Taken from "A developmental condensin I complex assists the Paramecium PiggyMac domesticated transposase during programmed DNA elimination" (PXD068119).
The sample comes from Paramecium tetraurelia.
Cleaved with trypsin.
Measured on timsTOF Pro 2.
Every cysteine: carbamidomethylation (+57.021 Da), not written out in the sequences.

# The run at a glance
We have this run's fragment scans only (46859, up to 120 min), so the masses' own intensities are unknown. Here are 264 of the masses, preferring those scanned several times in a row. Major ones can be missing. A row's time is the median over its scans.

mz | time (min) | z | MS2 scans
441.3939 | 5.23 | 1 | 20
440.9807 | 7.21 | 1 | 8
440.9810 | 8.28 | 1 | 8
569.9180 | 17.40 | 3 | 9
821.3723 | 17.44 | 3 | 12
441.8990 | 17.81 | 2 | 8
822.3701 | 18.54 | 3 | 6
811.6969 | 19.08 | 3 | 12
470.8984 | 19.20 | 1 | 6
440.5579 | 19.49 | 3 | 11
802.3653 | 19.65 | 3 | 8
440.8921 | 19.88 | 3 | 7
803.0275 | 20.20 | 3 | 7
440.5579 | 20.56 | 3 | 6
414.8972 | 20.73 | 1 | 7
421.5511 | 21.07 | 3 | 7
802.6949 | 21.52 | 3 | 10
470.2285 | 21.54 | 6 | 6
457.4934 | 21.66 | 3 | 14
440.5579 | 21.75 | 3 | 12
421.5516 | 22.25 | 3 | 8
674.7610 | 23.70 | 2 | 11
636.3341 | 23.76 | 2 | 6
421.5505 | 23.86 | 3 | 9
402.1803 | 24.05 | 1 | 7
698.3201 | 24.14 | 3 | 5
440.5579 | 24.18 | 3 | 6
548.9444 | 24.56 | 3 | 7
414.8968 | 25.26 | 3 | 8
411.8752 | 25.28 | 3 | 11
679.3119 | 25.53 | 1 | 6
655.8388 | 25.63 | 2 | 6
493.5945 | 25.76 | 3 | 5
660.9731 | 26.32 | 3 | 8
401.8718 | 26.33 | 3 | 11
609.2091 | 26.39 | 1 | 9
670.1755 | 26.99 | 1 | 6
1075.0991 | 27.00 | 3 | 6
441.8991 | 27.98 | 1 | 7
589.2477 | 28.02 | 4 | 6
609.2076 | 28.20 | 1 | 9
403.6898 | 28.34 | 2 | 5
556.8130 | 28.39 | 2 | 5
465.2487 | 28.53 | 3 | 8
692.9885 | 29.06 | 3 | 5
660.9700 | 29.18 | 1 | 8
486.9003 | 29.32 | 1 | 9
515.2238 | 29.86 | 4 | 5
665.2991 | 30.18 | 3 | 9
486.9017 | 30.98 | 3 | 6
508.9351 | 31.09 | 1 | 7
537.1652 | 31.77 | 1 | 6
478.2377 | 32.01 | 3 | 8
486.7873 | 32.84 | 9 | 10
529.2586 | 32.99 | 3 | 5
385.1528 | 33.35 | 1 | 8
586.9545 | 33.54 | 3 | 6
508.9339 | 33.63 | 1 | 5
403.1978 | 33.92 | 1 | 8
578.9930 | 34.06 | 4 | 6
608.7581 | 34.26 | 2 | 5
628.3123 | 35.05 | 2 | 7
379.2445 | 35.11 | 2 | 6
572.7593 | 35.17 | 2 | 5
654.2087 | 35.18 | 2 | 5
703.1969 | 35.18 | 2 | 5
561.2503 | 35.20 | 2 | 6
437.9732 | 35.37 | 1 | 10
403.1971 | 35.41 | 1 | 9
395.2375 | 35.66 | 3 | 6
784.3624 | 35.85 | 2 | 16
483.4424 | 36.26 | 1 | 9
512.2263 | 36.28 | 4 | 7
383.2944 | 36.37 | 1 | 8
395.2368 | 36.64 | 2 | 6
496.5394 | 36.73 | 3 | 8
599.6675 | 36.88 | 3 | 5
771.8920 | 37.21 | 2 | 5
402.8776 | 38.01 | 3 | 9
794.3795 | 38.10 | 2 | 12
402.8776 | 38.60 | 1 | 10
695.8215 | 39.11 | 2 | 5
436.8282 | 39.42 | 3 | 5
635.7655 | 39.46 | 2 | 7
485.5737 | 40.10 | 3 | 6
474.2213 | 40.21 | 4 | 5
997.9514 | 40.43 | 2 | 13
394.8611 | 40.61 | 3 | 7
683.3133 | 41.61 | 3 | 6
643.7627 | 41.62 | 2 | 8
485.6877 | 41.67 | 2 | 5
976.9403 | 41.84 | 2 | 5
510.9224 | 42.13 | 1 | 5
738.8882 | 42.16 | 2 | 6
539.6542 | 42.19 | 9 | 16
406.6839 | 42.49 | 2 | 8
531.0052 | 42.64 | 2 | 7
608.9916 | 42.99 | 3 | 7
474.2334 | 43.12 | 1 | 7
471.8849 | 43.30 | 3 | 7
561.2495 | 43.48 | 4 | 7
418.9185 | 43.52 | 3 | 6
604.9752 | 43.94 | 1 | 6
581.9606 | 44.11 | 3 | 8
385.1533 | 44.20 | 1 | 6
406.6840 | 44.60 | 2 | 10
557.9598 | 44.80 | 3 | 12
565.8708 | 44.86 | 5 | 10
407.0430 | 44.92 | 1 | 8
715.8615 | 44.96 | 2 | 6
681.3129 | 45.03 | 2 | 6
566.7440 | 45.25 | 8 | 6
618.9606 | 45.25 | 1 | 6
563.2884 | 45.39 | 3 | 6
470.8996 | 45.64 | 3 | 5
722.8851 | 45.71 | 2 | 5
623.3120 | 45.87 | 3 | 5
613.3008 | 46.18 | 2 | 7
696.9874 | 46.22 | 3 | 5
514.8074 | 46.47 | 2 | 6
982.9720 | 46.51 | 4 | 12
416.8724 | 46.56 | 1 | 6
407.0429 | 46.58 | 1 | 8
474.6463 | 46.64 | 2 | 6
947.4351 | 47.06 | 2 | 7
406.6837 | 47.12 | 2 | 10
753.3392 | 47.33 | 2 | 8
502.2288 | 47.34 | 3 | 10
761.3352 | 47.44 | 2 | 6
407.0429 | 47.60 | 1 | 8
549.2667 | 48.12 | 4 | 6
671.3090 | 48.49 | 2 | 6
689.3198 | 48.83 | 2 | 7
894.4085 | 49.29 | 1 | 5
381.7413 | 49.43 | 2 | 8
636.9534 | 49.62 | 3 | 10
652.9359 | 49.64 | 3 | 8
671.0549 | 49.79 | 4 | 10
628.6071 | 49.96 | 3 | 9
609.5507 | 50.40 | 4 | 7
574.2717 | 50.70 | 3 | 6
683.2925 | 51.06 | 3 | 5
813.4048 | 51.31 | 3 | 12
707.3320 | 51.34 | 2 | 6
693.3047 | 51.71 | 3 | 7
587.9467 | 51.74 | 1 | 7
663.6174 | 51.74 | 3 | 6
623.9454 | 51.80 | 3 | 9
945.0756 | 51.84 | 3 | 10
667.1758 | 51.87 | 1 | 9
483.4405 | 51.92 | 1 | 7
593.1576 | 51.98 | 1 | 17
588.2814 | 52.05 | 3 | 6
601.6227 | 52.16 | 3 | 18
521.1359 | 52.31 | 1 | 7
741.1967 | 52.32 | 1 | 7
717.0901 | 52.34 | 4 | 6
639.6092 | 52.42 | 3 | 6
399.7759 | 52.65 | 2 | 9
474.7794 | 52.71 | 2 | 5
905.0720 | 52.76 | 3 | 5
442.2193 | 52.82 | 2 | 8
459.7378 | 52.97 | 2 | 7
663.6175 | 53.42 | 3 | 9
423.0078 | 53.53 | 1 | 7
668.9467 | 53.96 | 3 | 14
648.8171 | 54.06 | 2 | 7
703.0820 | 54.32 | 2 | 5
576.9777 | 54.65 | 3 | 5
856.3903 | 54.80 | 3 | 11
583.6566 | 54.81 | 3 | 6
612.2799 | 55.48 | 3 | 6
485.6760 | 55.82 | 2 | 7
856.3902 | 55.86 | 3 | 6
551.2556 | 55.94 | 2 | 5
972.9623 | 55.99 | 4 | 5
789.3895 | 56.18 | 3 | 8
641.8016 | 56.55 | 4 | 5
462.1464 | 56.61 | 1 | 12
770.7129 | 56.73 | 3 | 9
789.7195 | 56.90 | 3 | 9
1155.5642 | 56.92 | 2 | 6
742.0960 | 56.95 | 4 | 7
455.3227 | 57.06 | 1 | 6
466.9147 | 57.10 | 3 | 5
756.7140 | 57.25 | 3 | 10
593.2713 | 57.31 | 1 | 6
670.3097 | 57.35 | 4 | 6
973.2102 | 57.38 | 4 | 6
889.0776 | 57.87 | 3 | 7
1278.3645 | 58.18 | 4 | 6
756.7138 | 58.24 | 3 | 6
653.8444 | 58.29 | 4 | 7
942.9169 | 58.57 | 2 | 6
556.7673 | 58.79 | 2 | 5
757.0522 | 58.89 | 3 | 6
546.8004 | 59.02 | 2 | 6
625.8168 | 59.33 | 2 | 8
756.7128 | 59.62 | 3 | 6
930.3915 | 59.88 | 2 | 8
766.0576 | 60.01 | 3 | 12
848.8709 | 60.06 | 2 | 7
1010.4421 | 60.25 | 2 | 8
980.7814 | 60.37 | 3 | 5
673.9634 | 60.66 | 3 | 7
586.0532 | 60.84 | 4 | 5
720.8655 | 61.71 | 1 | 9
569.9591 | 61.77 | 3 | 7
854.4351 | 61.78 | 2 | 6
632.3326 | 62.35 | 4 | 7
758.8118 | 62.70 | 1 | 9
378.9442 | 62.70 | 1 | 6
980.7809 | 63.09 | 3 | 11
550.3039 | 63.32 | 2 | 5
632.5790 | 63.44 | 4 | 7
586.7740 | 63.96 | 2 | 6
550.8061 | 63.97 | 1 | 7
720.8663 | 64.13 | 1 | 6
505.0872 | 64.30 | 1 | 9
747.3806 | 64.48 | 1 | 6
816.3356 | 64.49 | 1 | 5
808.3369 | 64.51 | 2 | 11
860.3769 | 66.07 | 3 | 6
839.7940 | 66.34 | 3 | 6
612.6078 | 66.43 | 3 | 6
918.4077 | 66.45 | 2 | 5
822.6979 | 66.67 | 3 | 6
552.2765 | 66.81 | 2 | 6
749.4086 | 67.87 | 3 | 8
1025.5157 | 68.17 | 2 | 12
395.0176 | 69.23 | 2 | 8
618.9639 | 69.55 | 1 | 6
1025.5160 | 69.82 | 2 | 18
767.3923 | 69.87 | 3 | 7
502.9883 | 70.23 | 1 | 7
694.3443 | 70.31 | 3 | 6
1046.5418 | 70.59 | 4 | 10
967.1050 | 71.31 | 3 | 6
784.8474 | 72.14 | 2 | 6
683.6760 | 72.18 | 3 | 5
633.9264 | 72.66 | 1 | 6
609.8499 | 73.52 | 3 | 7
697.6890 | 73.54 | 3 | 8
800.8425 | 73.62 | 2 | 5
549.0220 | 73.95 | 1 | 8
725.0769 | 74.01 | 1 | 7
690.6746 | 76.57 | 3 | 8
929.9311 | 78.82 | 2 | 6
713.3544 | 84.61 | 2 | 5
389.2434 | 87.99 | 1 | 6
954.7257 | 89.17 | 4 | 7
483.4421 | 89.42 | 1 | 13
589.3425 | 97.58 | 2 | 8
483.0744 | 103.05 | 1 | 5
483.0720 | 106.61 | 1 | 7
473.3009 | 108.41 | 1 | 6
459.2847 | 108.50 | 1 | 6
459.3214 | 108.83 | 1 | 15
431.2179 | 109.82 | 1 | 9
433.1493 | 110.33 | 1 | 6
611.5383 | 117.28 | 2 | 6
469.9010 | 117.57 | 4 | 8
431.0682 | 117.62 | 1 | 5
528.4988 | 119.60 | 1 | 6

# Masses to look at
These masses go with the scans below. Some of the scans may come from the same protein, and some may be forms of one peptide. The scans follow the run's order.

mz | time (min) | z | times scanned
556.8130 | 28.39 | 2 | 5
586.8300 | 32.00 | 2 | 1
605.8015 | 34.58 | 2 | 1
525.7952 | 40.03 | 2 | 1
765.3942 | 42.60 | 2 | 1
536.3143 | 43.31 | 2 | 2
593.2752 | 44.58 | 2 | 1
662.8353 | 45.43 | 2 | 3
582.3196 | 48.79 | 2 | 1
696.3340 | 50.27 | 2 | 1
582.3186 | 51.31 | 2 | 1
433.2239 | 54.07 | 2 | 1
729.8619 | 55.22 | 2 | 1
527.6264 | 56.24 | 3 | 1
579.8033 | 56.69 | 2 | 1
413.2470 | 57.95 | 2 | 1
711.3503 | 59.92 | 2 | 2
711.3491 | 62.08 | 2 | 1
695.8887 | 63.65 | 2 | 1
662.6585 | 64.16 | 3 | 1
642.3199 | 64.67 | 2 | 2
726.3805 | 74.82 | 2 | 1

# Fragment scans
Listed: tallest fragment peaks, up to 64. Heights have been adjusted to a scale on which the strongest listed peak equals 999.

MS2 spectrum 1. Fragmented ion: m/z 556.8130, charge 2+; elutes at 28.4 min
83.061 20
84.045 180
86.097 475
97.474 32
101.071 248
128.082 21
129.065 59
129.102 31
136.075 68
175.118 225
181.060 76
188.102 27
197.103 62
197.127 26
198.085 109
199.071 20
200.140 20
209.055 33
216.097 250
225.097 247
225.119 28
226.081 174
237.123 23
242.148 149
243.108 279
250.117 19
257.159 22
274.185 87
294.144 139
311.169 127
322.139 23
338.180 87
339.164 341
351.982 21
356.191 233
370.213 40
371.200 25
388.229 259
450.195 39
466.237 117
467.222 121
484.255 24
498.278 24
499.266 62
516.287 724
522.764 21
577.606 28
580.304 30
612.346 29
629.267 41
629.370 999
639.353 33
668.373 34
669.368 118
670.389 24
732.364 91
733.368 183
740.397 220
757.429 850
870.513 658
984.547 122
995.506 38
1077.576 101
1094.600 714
Assigned peaks:
175.118 y1
274.185 y2
388.229 y3
516.287 y4
629.370 y5
757.429 y6
870.513 y7
984.547 y8
243.108 b2
356.191 b3
257.159 y2-NH3
371.200 y3-NH3
498.278 y4-H2O
612.346 y5-NH3
740.397 y6-NH3
225.097 b2-H2O
226.081 b2-NH3
338.180 b3-H2O
339.164 b3-NH3
466.237 b4-H2O
467.222 b4-NH3
580.304 b5-NH3
101.071 a1
242.148 int(LQ)
84.045 imm(Q-NH3)
86.097 imm(L/I)
Peptide: QNLQIQNVR [0.99]
From: Ubiquitin-like domain-containing protein (GSPATT00012821001, A0D2P6)

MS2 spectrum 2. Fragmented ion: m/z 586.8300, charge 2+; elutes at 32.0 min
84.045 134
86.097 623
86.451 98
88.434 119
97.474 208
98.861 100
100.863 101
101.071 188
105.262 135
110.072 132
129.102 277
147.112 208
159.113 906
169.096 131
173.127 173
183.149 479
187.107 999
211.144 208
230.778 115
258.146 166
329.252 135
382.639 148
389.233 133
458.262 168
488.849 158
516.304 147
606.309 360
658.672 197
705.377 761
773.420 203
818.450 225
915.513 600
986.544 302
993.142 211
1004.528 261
Assigned peaks:
147.112 y1
606.309 y6
705.377 y7
818.450 y8
915.513 y9
458.262 y9(2+)
986.544 y10
187.107 b2
258.146 b3
129.102 y1-H2O
169.096 b2-H2O
159.113 a2
183.149 int(PI-CO)
211.144 int(PI)
84.045 imm(E-H2O)
86.097 imm(L/I)
Peptide: SVAPIVAASTEK [0.99]
From: Peptidase C1A papain C-terminal domain-containing protein (GSPATT00011545001, A0CYS7)

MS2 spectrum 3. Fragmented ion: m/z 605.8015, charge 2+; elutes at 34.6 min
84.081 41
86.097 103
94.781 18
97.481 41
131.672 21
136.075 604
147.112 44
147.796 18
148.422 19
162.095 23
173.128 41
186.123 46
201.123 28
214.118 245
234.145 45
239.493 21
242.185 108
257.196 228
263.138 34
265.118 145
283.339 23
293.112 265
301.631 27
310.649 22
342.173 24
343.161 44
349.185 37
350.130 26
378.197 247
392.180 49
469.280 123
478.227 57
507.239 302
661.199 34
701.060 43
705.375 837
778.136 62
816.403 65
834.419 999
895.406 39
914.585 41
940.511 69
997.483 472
Assigned peaks:
147.112 y1
234.145 y2
378.197 y4
507.239 y5
705.375 y7
834.419 y8
997.483 y9
214.118 b3
816.403 y8-H2O
186.123 a3
263.138 int(VY)
265.118 int(YE-CO)
293.112 int(YE)
392.180 int(VYE)
84.081 imm(K-NH3)
136.075 imm(Y)
Peptide: GGVYEVVEGSSK [0.99]
From: Peptidase C1A papain C-terminal domain-containing protein (GSPATT00011545001, A0CYS7)

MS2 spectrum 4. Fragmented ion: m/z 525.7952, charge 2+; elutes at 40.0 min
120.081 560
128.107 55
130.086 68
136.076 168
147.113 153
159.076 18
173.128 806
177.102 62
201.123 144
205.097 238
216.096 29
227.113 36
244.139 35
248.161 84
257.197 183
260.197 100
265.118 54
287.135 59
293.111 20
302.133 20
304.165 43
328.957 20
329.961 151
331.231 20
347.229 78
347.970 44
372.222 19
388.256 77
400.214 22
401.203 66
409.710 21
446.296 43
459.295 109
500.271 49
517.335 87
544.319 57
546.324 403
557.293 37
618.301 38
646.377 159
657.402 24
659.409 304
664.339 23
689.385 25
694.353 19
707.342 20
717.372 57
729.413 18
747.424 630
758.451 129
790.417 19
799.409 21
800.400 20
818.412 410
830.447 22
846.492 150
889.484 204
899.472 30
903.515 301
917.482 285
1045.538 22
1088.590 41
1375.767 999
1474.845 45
Assigned peaks:
147.113 y1
248.161 y2
347.229 y3
446.296 y4
517.335 y5
646.377 y6
747.424 y7
846.492 y8
903.515 y9
205.097 b2
304.165 b3
130.086 y1-NH3
729.413 y7-H2O
177.102 a2
302.133 int(TEA)
401.203 int(VTEA)
120.081 imm(F)
Peptide: FGVTEAVVTK [0.99]
From: Phosphagen kinase C-terminal domain-containing protein (GSPATT00017123001, A0DI85)
Likely co-fragmented peptide: TVSRPYGGVLSAGALK [z=3] - b2 201.123, y2 260.197, y3 331.231, y4 388.256, y5 459.295, y6 546.324, y7 659.409, b8 818.412, b9 917.482, y14 1375.767, y15 1474.845

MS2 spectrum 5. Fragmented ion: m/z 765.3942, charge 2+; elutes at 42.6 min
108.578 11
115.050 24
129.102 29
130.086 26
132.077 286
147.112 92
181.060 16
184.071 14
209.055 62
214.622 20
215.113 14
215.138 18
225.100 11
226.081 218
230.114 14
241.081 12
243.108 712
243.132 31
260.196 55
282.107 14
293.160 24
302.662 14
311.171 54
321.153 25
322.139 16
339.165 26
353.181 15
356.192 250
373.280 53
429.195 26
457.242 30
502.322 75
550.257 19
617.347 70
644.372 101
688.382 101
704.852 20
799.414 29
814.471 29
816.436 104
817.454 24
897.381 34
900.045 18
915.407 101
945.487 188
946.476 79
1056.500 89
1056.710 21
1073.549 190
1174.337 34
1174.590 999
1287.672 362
Assigned peaks:
147.112 y1
260.196 y2
373.280 y3
502.322 y4
617.347 y5
688.382 y6
816.436 y7
945.487 y8
1073.549 y9
1174.590 y10
1287.672 y11
243.108 b2
356.192 b3
457.242 b4
129.102 y1-H2O
130.086 y1-NH3
799.414 y7-NH3
225.100 b2-H2O
226.081 b2-NH3
339.165 b3-NH3
215.113 a2
215.138 int(IT)
230.114 int(TQ)
243.132 int(EL)
429.195 int(ADEL)
Peptide: NQITQEQADELIK [0.99]
From: Phosphagen kinase C-terminal domain-containing protein (GSPATT00017123001, A0DI85)

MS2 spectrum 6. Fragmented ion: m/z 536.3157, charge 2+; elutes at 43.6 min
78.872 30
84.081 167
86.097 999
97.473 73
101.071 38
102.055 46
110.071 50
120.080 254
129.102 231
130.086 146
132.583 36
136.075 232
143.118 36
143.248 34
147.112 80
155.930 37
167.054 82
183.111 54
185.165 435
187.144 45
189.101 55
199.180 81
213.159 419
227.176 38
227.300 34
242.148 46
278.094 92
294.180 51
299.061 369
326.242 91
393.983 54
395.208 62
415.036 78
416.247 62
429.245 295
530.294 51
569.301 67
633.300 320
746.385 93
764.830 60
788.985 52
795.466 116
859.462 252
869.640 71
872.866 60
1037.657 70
Assigned peaks:
147.112 y1
429.245 y5
633.300 y7
746.385 y8
859.462 y9
213.159 b2
326.242 b3
129.102 y1-H2O
130.086 y1-NH3
569.301 y7-CH4SO
795.466 y9-CH4SO
185.165 a2
199.180 int(LL-CO)
227.176 int(LL)
84.081 imm(K-NH3)
86.097 imm(L/I)
Peptide: IVLLGM[Oxidation]PGAGK [0.99]
From: Adenylate kinase active site lid domain-containing protein (GSPATT00003587001, A0E607)

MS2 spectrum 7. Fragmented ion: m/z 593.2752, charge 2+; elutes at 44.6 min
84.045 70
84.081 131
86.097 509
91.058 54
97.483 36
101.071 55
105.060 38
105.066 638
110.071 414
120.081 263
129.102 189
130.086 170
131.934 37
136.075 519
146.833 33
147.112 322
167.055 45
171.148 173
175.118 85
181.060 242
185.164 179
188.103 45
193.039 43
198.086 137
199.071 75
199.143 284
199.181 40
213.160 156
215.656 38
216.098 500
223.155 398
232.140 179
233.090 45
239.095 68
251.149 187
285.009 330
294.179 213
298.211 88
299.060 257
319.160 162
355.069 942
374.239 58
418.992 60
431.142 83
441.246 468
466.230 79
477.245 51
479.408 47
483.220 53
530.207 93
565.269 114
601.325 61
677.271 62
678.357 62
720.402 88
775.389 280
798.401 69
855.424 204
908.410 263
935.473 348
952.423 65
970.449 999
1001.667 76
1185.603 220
Assigned peaks:
147.112 y1
294.179 y2
441.246 y3
798.401 y6
855.424 y7
970.449 y8
216.098 b2
129.102 y1-H2O
130.086 y1-NH3
198.086 b2-H2O
199.071 b2-NH3
188.103 a2
431.142 int(DGEE)
84.045 imm(E-H2O)
84.081 imm(K-NH3)
101.071 imm(Q)
120.081 imm(F)
Peptide: SQDGEEVFFK [0.99]
From: Ubiquitin-like domain-containing protein (GSPATT00012821001, A0D2P6)

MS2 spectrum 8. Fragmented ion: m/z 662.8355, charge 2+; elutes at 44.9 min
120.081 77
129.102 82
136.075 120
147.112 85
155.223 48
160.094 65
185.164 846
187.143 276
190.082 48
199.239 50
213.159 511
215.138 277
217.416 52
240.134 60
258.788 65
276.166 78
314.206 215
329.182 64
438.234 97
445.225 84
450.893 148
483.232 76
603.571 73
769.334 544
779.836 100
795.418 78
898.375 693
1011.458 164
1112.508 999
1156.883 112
Assigned peaks:
147.112 y1
438.234 y4
769.334 y7
898.375 y8
1011.458 y9
1112.508 y10
213.159 b2
314.206 b3
129.102 y1-H2O
185.164 a2
187.143 int(TL-CO)
215.138 int(TL)
120.081 imm(F)
Peptide: IVTLESEDGSFK [0.99]
From: Uncharacterized protein (GSPATT00032358001, A0BUA9)

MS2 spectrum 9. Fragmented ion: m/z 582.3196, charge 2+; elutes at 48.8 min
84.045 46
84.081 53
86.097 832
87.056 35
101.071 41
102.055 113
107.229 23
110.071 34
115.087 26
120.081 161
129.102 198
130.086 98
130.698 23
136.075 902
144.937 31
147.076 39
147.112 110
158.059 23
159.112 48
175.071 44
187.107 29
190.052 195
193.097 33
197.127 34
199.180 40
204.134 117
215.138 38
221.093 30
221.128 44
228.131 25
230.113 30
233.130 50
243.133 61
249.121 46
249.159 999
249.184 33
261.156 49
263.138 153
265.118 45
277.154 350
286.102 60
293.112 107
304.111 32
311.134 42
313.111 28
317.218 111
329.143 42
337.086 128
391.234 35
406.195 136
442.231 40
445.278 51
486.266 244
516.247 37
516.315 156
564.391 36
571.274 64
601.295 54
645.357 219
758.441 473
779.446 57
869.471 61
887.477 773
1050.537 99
Assigned peaks:
147.112 y1
204.134 y2
317.218 y3
445.278 y4
516.315 y5
645.357 y6
758.441 y7
887.477 y8
1050.537 y9
277.154 b2
406.195 b3
129.102 y1-H2O
130.086 y1-NH3
187.107 y2-NH3
869.471 y8-H2O
249.159 a2
215.138 int(EI-CO)
243.133 int(EI)
265.118 int(YE-CO)
293.112 int(YE)
311.134 int(EAQ-H2O)
329.143 int(EAQ)
442.231 int(IEAQ)
84.045 imm(E-H2O)
84.081 imm(K-NH3)
86.097 imm(L/I)
101.071 imm(Q)
102.055 imm(E)
136.075 imm(Y)
Peptide: LYEIEAQLGK [0.99]
From: Phosphagen kinase C-terminal domain-containing protein (GSPATT00017123001, A0DI85)

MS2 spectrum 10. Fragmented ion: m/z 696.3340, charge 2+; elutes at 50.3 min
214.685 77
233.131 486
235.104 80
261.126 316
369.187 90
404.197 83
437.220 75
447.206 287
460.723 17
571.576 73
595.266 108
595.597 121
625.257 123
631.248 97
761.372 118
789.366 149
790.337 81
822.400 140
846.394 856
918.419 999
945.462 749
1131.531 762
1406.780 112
Assigned peaks:
789.366 y6
846.394 y7
945.462 y8
1131.531 y9
261.126 b2
447.206 b3
233.131 a2
Peptide: M[Oxidation]IWVGEEDQLR [0.90]
From: Phosphagen kinase C-terminal domain-containing protein (GSPATT00017123001, A0DI85)

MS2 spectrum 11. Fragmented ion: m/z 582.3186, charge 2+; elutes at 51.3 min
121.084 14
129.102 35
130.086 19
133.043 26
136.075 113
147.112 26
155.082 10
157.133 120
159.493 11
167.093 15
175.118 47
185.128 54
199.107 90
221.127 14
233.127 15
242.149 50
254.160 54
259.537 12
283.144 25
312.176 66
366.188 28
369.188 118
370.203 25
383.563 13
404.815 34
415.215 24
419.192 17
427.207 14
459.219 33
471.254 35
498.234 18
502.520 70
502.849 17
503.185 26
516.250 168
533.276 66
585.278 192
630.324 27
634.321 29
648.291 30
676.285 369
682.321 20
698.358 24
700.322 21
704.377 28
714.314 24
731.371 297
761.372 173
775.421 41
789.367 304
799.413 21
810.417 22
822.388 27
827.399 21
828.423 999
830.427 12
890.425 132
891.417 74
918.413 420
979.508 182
Assigned peaks:
147.112 y1
704.377 y6
775.421 y7
979.508 y9
185.128 b2
242.149 b3
129.102 y1-H2O
130.086 y1-NH3
157.133 a2
Peptide: ALGFASEEVIK [0.70] or another sequence or form [0.30]
From: Saccharopine dehydrogenase (GSPATT00022932001, A0E392), if the peptide is right

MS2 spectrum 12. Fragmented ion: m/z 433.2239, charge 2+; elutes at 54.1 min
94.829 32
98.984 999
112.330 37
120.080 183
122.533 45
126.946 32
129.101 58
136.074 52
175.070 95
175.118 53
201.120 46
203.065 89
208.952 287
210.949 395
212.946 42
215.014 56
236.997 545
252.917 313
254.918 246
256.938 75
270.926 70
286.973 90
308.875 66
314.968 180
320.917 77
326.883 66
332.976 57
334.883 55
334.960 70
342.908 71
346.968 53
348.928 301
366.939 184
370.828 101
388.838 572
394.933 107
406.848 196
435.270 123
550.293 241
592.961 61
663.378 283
Assigned peaks:
175.118 y1
435.270 y3
550.293 y4
663.378 y5
203.065 b2
175.070 a2
120.080 imm(F)
Peptide: SDLDFLR [0.95]
From: PHD-type domain-containing protein (GSPATT00009599001, A0CR67)

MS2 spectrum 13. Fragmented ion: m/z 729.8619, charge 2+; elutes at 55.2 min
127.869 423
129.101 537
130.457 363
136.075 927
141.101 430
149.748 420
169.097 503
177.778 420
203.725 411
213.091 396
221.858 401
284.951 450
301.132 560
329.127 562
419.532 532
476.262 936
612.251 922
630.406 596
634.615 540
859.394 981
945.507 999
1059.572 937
Assigned peaks:
476.262 y4
945.507 y9
169.097 b2
329.127 b3
141.101 a2
301.132 a3
Peptide: PACANGAILDGFPR [0.90]
From: Adenylate kinase active site lid domain-containing protein (GSPATT00003587001, A0E607)

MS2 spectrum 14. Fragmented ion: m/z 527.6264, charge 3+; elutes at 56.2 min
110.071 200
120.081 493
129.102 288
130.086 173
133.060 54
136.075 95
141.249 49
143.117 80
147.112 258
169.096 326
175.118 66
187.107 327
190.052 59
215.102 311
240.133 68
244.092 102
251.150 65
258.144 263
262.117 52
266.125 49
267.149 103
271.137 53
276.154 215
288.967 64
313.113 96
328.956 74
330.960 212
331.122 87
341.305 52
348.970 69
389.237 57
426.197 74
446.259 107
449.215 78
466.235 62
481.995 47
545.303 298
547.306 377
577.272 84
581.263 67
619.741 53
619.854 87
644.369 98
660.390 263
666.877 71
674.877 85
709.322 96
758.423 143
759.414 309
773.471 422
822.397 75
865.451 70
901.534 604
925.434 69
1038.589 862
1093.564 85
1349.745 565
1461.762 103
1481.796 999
Assigned peaks:
147.112 y1
276.154 y2
389.237 y3
446.259 y4
547.306 y5
660.390 y6
773.471 y7
901.534 y8
1038.589 y9
619.854 y11(2+)
1481.796 y13
215.102 b2
129.102 y1-H2O
130.086 y1-NH3
258.144 y2-H2O
1349.745 y12-NH3
674.877 y12-H2O(2+)
187.107 a2
244.092 int(DQ)
251.150 int(LH)
266.125 int(HQ)
313.113 int(DQS-H2O)
331.122 int(DQS)
466.235 int(QSLH)
110.071 imm(H)
Peptide: VDQSLHQLLTGIEK [0.99]
From: Phosphagen kinase C-terminal domain-containing protein (GSPATT00017123001, A0DI85)

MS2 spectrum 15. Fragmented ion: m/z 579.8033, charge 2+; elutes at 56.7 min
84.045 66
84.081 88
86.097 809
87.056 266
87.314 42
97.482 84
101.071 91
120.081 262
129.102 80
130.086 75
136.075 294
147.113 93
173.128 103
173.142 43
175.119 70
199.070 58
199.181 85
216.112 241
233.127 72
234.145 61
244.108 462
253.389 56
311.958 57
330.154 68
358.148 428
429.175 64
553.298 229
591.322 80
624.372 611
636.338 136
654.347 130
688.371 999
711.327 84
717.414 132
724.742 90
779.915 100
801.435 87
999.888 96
Assigned peaks:
147.113 y1
234.145 y2
591.322 y5
688.371 y6
244.108 b2
358.148 b3
129.102 y1-H2O
130.086 y1-NH3
624.372 y6-CH4SO
216.112 a2
330.154 a3
84.081 imm(K-NH3)
86.097 imm(L/I)
87.056 imm(N)
Peptide: GWNLPPLM[Oxidation]SK [0.99]
From: Phosphagen kinase C-terminal domain-containing protein (GSPATT00017123001, A0DI85)

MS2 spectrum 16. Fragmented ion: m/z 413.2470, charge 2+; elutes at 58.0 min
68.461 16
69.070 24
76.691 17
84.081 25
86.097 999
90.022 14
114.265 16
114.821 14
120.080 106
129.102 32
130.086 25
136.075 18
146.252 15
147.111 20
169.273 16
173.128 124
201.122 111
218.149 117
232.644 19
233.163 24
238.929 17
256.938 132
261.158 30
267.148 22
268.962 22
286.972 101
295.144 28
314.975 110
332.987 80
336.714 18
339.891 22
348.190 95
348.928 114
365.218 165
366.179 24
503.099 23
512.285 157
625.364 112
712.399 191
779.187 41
Assigned peaks:
147.111 y1
218.149 y2
365.218 y3
512.285 y4
625.364 y5
712.399 y6
201.122 b2
129.102 y1-H2O
130.086 y1-NH3
348.190 y3-NH3
173.128 a2
233.163 int(IF-CO)
261.158 int(IF)
267.148 int(FF-CO)
295.144 int(FF)
366.179 int(FFA)
84.081 imm(K-NH3)
86.097 imm(L/I)
120.080 imm(F)
Peptide: ISIFFAK [0.95]
From: Uncharacterized protein (P92729)

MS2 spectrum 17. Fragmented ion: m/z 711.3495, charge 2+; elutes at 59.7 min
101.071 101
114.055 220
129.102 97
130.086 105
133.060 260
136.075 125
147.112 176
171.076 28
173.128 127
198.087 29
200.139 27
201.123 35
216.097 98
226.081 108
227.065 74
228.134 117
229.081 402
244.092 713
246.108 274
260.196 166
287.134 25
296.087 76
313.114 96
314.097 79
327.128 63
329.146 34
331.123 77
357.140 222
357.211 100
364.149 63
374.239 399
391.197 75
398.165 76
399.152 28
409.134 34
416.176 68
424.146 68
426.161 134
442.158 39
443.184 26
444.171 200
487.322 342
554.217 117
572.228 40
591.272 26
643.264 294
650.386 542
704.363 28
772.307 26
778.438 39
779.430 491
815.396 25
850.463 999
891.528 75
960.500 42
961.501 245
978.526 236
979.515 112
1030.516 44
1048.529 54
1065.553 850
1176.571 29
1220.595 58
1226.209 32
Assigned peaks:
147.112 y1
260.196 y2
374.239 y3
487.322 y4
650.386 y5
779.430 y6
850.463 y7
978.526 y8
1065.553 y9
114.055 b1
229.081 b2
357.140 b3
444.171 b4
572.228 b5
643.264 b6
772.307 b7
129.102 y1-H2O
130.086 y1-NH3
357.211 y3-NH3
961.501 y8-NH3
1048.529 y9-NH3
426.161 b4-H2O
554.217 b5-H2O
329.146 a3
416.176 a4
198.087 int(QS-H2O)
200.139 int(LN-CO)
216.097 int(QS)
228.134 int(LN)
244.092 int(DQ)
287.134 int(SQA)
313.114 int(DQS-H2O)
331.123 int(DQS)
364.149 int(AEY)
391.197 int(YLN)
101.071 imm(Q)
136.075 imm(Y)
Peptide: [Acetyl]-ADQSQAEYLNLK [0.99]
From: Ubiquitin-like domain-containing protein (GSPATT00012821001, A0D2P6)

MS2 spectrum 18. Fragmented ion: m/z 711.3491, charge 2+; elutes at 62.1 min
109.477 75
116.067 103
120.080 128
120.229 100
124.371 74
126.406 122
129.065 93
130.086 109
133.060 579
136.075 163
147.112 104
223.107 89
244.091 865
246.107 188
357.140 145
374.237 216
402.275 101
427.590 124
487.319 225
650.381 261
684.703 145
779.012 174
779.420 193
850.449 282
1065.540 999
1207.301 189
The same precursor as scan 17, but 2 min later. Shared peaks include scan 17's b3, y1, y3, y4, y5, y6, y7 and y9.
Assigned peaks:
147.112 y1
374.237 y3
487.319 y4
650.381 y5
779.420 y6
850.449 y7
1065.540 y9
357.140 b3
130.086 y1-NH3
244.091 int(DQ)
136.075 imm(Y)
Peptide: [Acetyl]-ADQSQAEYLNLK [0.99]
From: Ubiquitin-like domain-containing protein (GSPATT00012821001, A0D2P6)

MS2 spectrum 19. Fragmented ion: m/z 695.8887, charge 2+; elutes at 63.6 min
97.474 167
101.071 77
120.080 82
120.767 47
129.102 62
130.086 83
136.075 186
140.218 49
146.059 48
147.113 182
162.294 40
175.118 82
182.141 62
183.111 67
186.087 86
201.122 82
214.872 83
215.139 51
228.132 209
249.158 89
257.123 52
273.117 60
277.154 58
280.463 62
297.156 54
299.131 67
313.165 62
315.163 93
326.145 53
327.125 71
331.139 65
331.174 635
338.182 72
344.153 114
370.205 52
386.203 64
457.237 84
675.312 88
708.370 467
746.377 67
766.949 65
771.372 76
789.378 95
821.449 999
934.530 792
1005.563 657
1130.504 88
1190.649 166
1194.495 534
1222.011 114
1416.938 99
Assigned peaks:
175.118 y1
338.182 y2
708.370 y5
821.449 y6
934.530 y7
1005.563 y8
1190.649 y10
201.122 b2
315.163 b3
386.203 b4
457.237 b5
183.111 b2-H2O
297.156 b3-H2O
186.087 int(NA)
249.158 int(LY-CO)
257.123 int(NAA)
273.117 int(SNA)
277.154 int(LY)
344.153 int(SNAA)
370.205 int(NAAL)
101.071 imm(Q)
136.075 imm(Y)
Peptide: ISNAALIQELYR [0.99]
From: Adenylate kinase active site lid domain-containing protein (GSPATT00003587001, A0E607)

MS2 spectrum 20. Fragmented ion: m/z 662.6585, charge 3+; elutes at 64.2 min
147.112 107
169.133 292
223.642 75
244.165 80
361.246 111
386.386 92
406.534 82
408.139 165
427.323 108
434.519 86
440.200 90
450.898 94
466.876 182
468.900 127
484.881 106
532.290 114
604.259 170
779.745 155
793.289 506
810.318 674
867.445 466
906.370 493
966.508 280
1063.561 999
Assigned peaks:
147.112 y1
361.246 y3
867.445 y7
966.508 y8
1063.561 y9
532.290 y9(2+)
810.318 b6
793.289 b6-NH3
906.370 b7-NH3
408.139 int(DEY)
604.259 int(PVDEY)
Peptide: QEHDWNIPVDEYVLTK [0.90]
From: Phosphagen kinase C-terminal domain-containing protein (GSPATT00017123001, A0DI85)

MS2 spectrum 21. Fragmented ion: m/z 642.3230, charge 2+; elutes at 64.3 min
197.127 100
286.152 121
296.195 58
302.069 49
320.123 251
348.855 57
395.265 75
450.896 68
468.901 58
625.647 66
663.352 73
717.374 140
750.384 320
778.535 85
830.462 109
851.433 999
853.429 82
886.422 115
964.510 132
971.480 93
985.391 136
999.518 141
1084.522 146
Assigned peaks:
663.352 y5
750.384 y6
851.433 y7
964.510 y8
320.123 b3
Peptide: GDFLTSNNFLR [0.90]
From: Uncharacterized mitochondrial protein ORF12 (P15613)

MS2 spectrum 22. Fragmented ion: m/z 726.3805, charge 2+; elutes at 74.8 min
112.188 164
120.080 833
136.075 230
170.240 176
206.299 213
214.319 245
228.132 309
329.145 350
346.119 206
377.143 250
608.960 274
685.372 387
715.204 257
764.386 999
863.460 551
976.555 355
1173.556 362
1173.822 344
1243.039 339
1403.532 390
Assigned peaks:
764.386 y6
863.460 y7
976.555 y8
329.145 b3
228.132 int(LN)
377.143 int(NDF)
120.080 imm(F)
Peptide: VNDFIVFLNENK [0.90]
From: Uncharacterized mitochondrial protein ORF12 (P15613)

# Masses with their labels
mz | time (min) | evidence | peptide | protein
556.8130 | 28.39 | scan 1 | QNLQIQNVR | Ubiquitin-like domain-containing protein (A0D2P6)
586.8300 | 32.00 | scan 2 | SVAPIVAASTEK | Peptidase C1A papain C-terminal domain-containing protein (A0CYS7)
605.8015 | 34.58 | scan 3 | GGVYEVVEGSSK | Peptidase C1A papain C-terminal domain-containing protein (A0CYS7)
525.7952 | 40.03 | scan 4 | FGVTEAVVTK | Phosphagen kinase C-terminal domain-containing protein (A0DI85)
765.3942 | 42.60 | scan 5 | NQITQEQADELIK | Phosphagen kinase C-terminal domain-containing protein (A0DI85)
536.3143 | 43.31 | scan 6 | IVLLGM[Oxidation]PGAGK | Adenylate kinase active site lid domain-containing protein (A0E607)
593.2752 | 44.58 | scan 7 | SQDGEEVFFK | Ubiquitin-like domain-containing protein (A0D2P6)
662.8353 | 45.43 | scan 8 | IVTLESEDGSFK | Uncharacterized protein (A0BUA9)
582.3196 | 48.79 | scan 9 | LYEIEAQLGK | Phosphagen kinase C-terminal domain-containing protein (A0DI85)
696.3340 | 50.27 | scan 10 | M[Oxidation]IWVGEEDQLR | Phosphagen kinase C-terminal domain-containing protein (A0DI85)
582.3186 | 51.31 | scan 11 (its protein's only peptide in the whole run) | ALGFASEEVIK (uncertain) | Saccharopine dehydrogenase (A0E392), if the peptide is right (rests on one peptide)
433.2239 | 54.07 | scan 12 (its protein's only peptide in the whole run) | SDLDFLR | PHD-type domain-containing protein (A0CR67) (rests on one peptide)
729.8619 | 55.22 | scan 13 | PACANGAILDGFPR | Adenylate kinase active site lid domain-containing protein (A0E607)
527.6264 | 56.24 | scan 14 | VDQSLHQLLTGIEK | Phosphagen kinase C-terminal domain-containing protein (A0DI85)
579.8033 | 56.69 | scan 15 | GWNLPPLM[Oxidation]SK | Phosphagen kinase C-terminal domain-containing protein (A0DI85)
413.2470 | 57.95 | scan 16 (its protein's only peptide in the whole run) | ISIFFAK | Uncharacterized protein (P92729) (rests on one peptide)
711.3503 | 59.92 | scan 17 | [Acetyl]-ADQSQAEYLNLK | Ubiquitin-like domain-containing protein (A0D2P6)
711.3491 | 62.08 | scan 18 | [Acetyl]-ADQSQAEYLNLK | Ubiquitin-like domain-containing protein (A0D2P6)
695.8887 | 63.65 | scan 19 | ISNAALIQELYR | Adenylate kinase active site lid domain-containing protein (A0E607)
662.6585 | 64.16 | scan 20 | QEHDWNIPVDEYVLTK | Phosphagen kinase C-terminal domain-containing protein (A0DI85)
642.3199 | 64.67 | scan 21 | GDFLTSNNFLR | Uncharacterized mitochondrial protein ORF12 (P15613)
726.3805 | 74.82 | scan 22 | VNDFIVFLNENK | Uncharacterized mitochondrial protein ORF12 (P15613)

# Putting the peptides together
- Scans 1, 7, 17 and 18: 3 peptides of Ubiquitin-like domain-containing protein (GSPATT00012821001, A0D2P6). These scans cover residues 2-13, 16-25 and 43-51 of its 89 residues.
- Scans 2 and 3: 2 peptides of Peptidase C1A papain C-terminal domain-containing protein (GSPATT00011545001, A0CYS7). These scans cover residues 281-292 and 344-355 of its 358 residues.
- Scans 4, 5, 9, 10, 14, 15 and 20: 7 peptides of Phosphagen kinase C-terminal domain-containing protein (GSPATT00017123001, A0DI85). These scans cover residues 113-128, 148-157, 189-201, 239-249, 262-275, 356-365 and 374-383 of its 388 residues.
- Scans 6, 13 and 19: 3 peptides of Adenylate kinase active site lid domain-containing protein (GSPATT00003587001, A0E607). These scans cover residues 9-20, 33-43 and 105-118 of its 245 residues.
- Scans 21 and 22: 2 peptides of Uncharacterized mitochondrial protein ORF12 (P15613). These scans cover residues 101-111 and 167-178 of its 265 residues.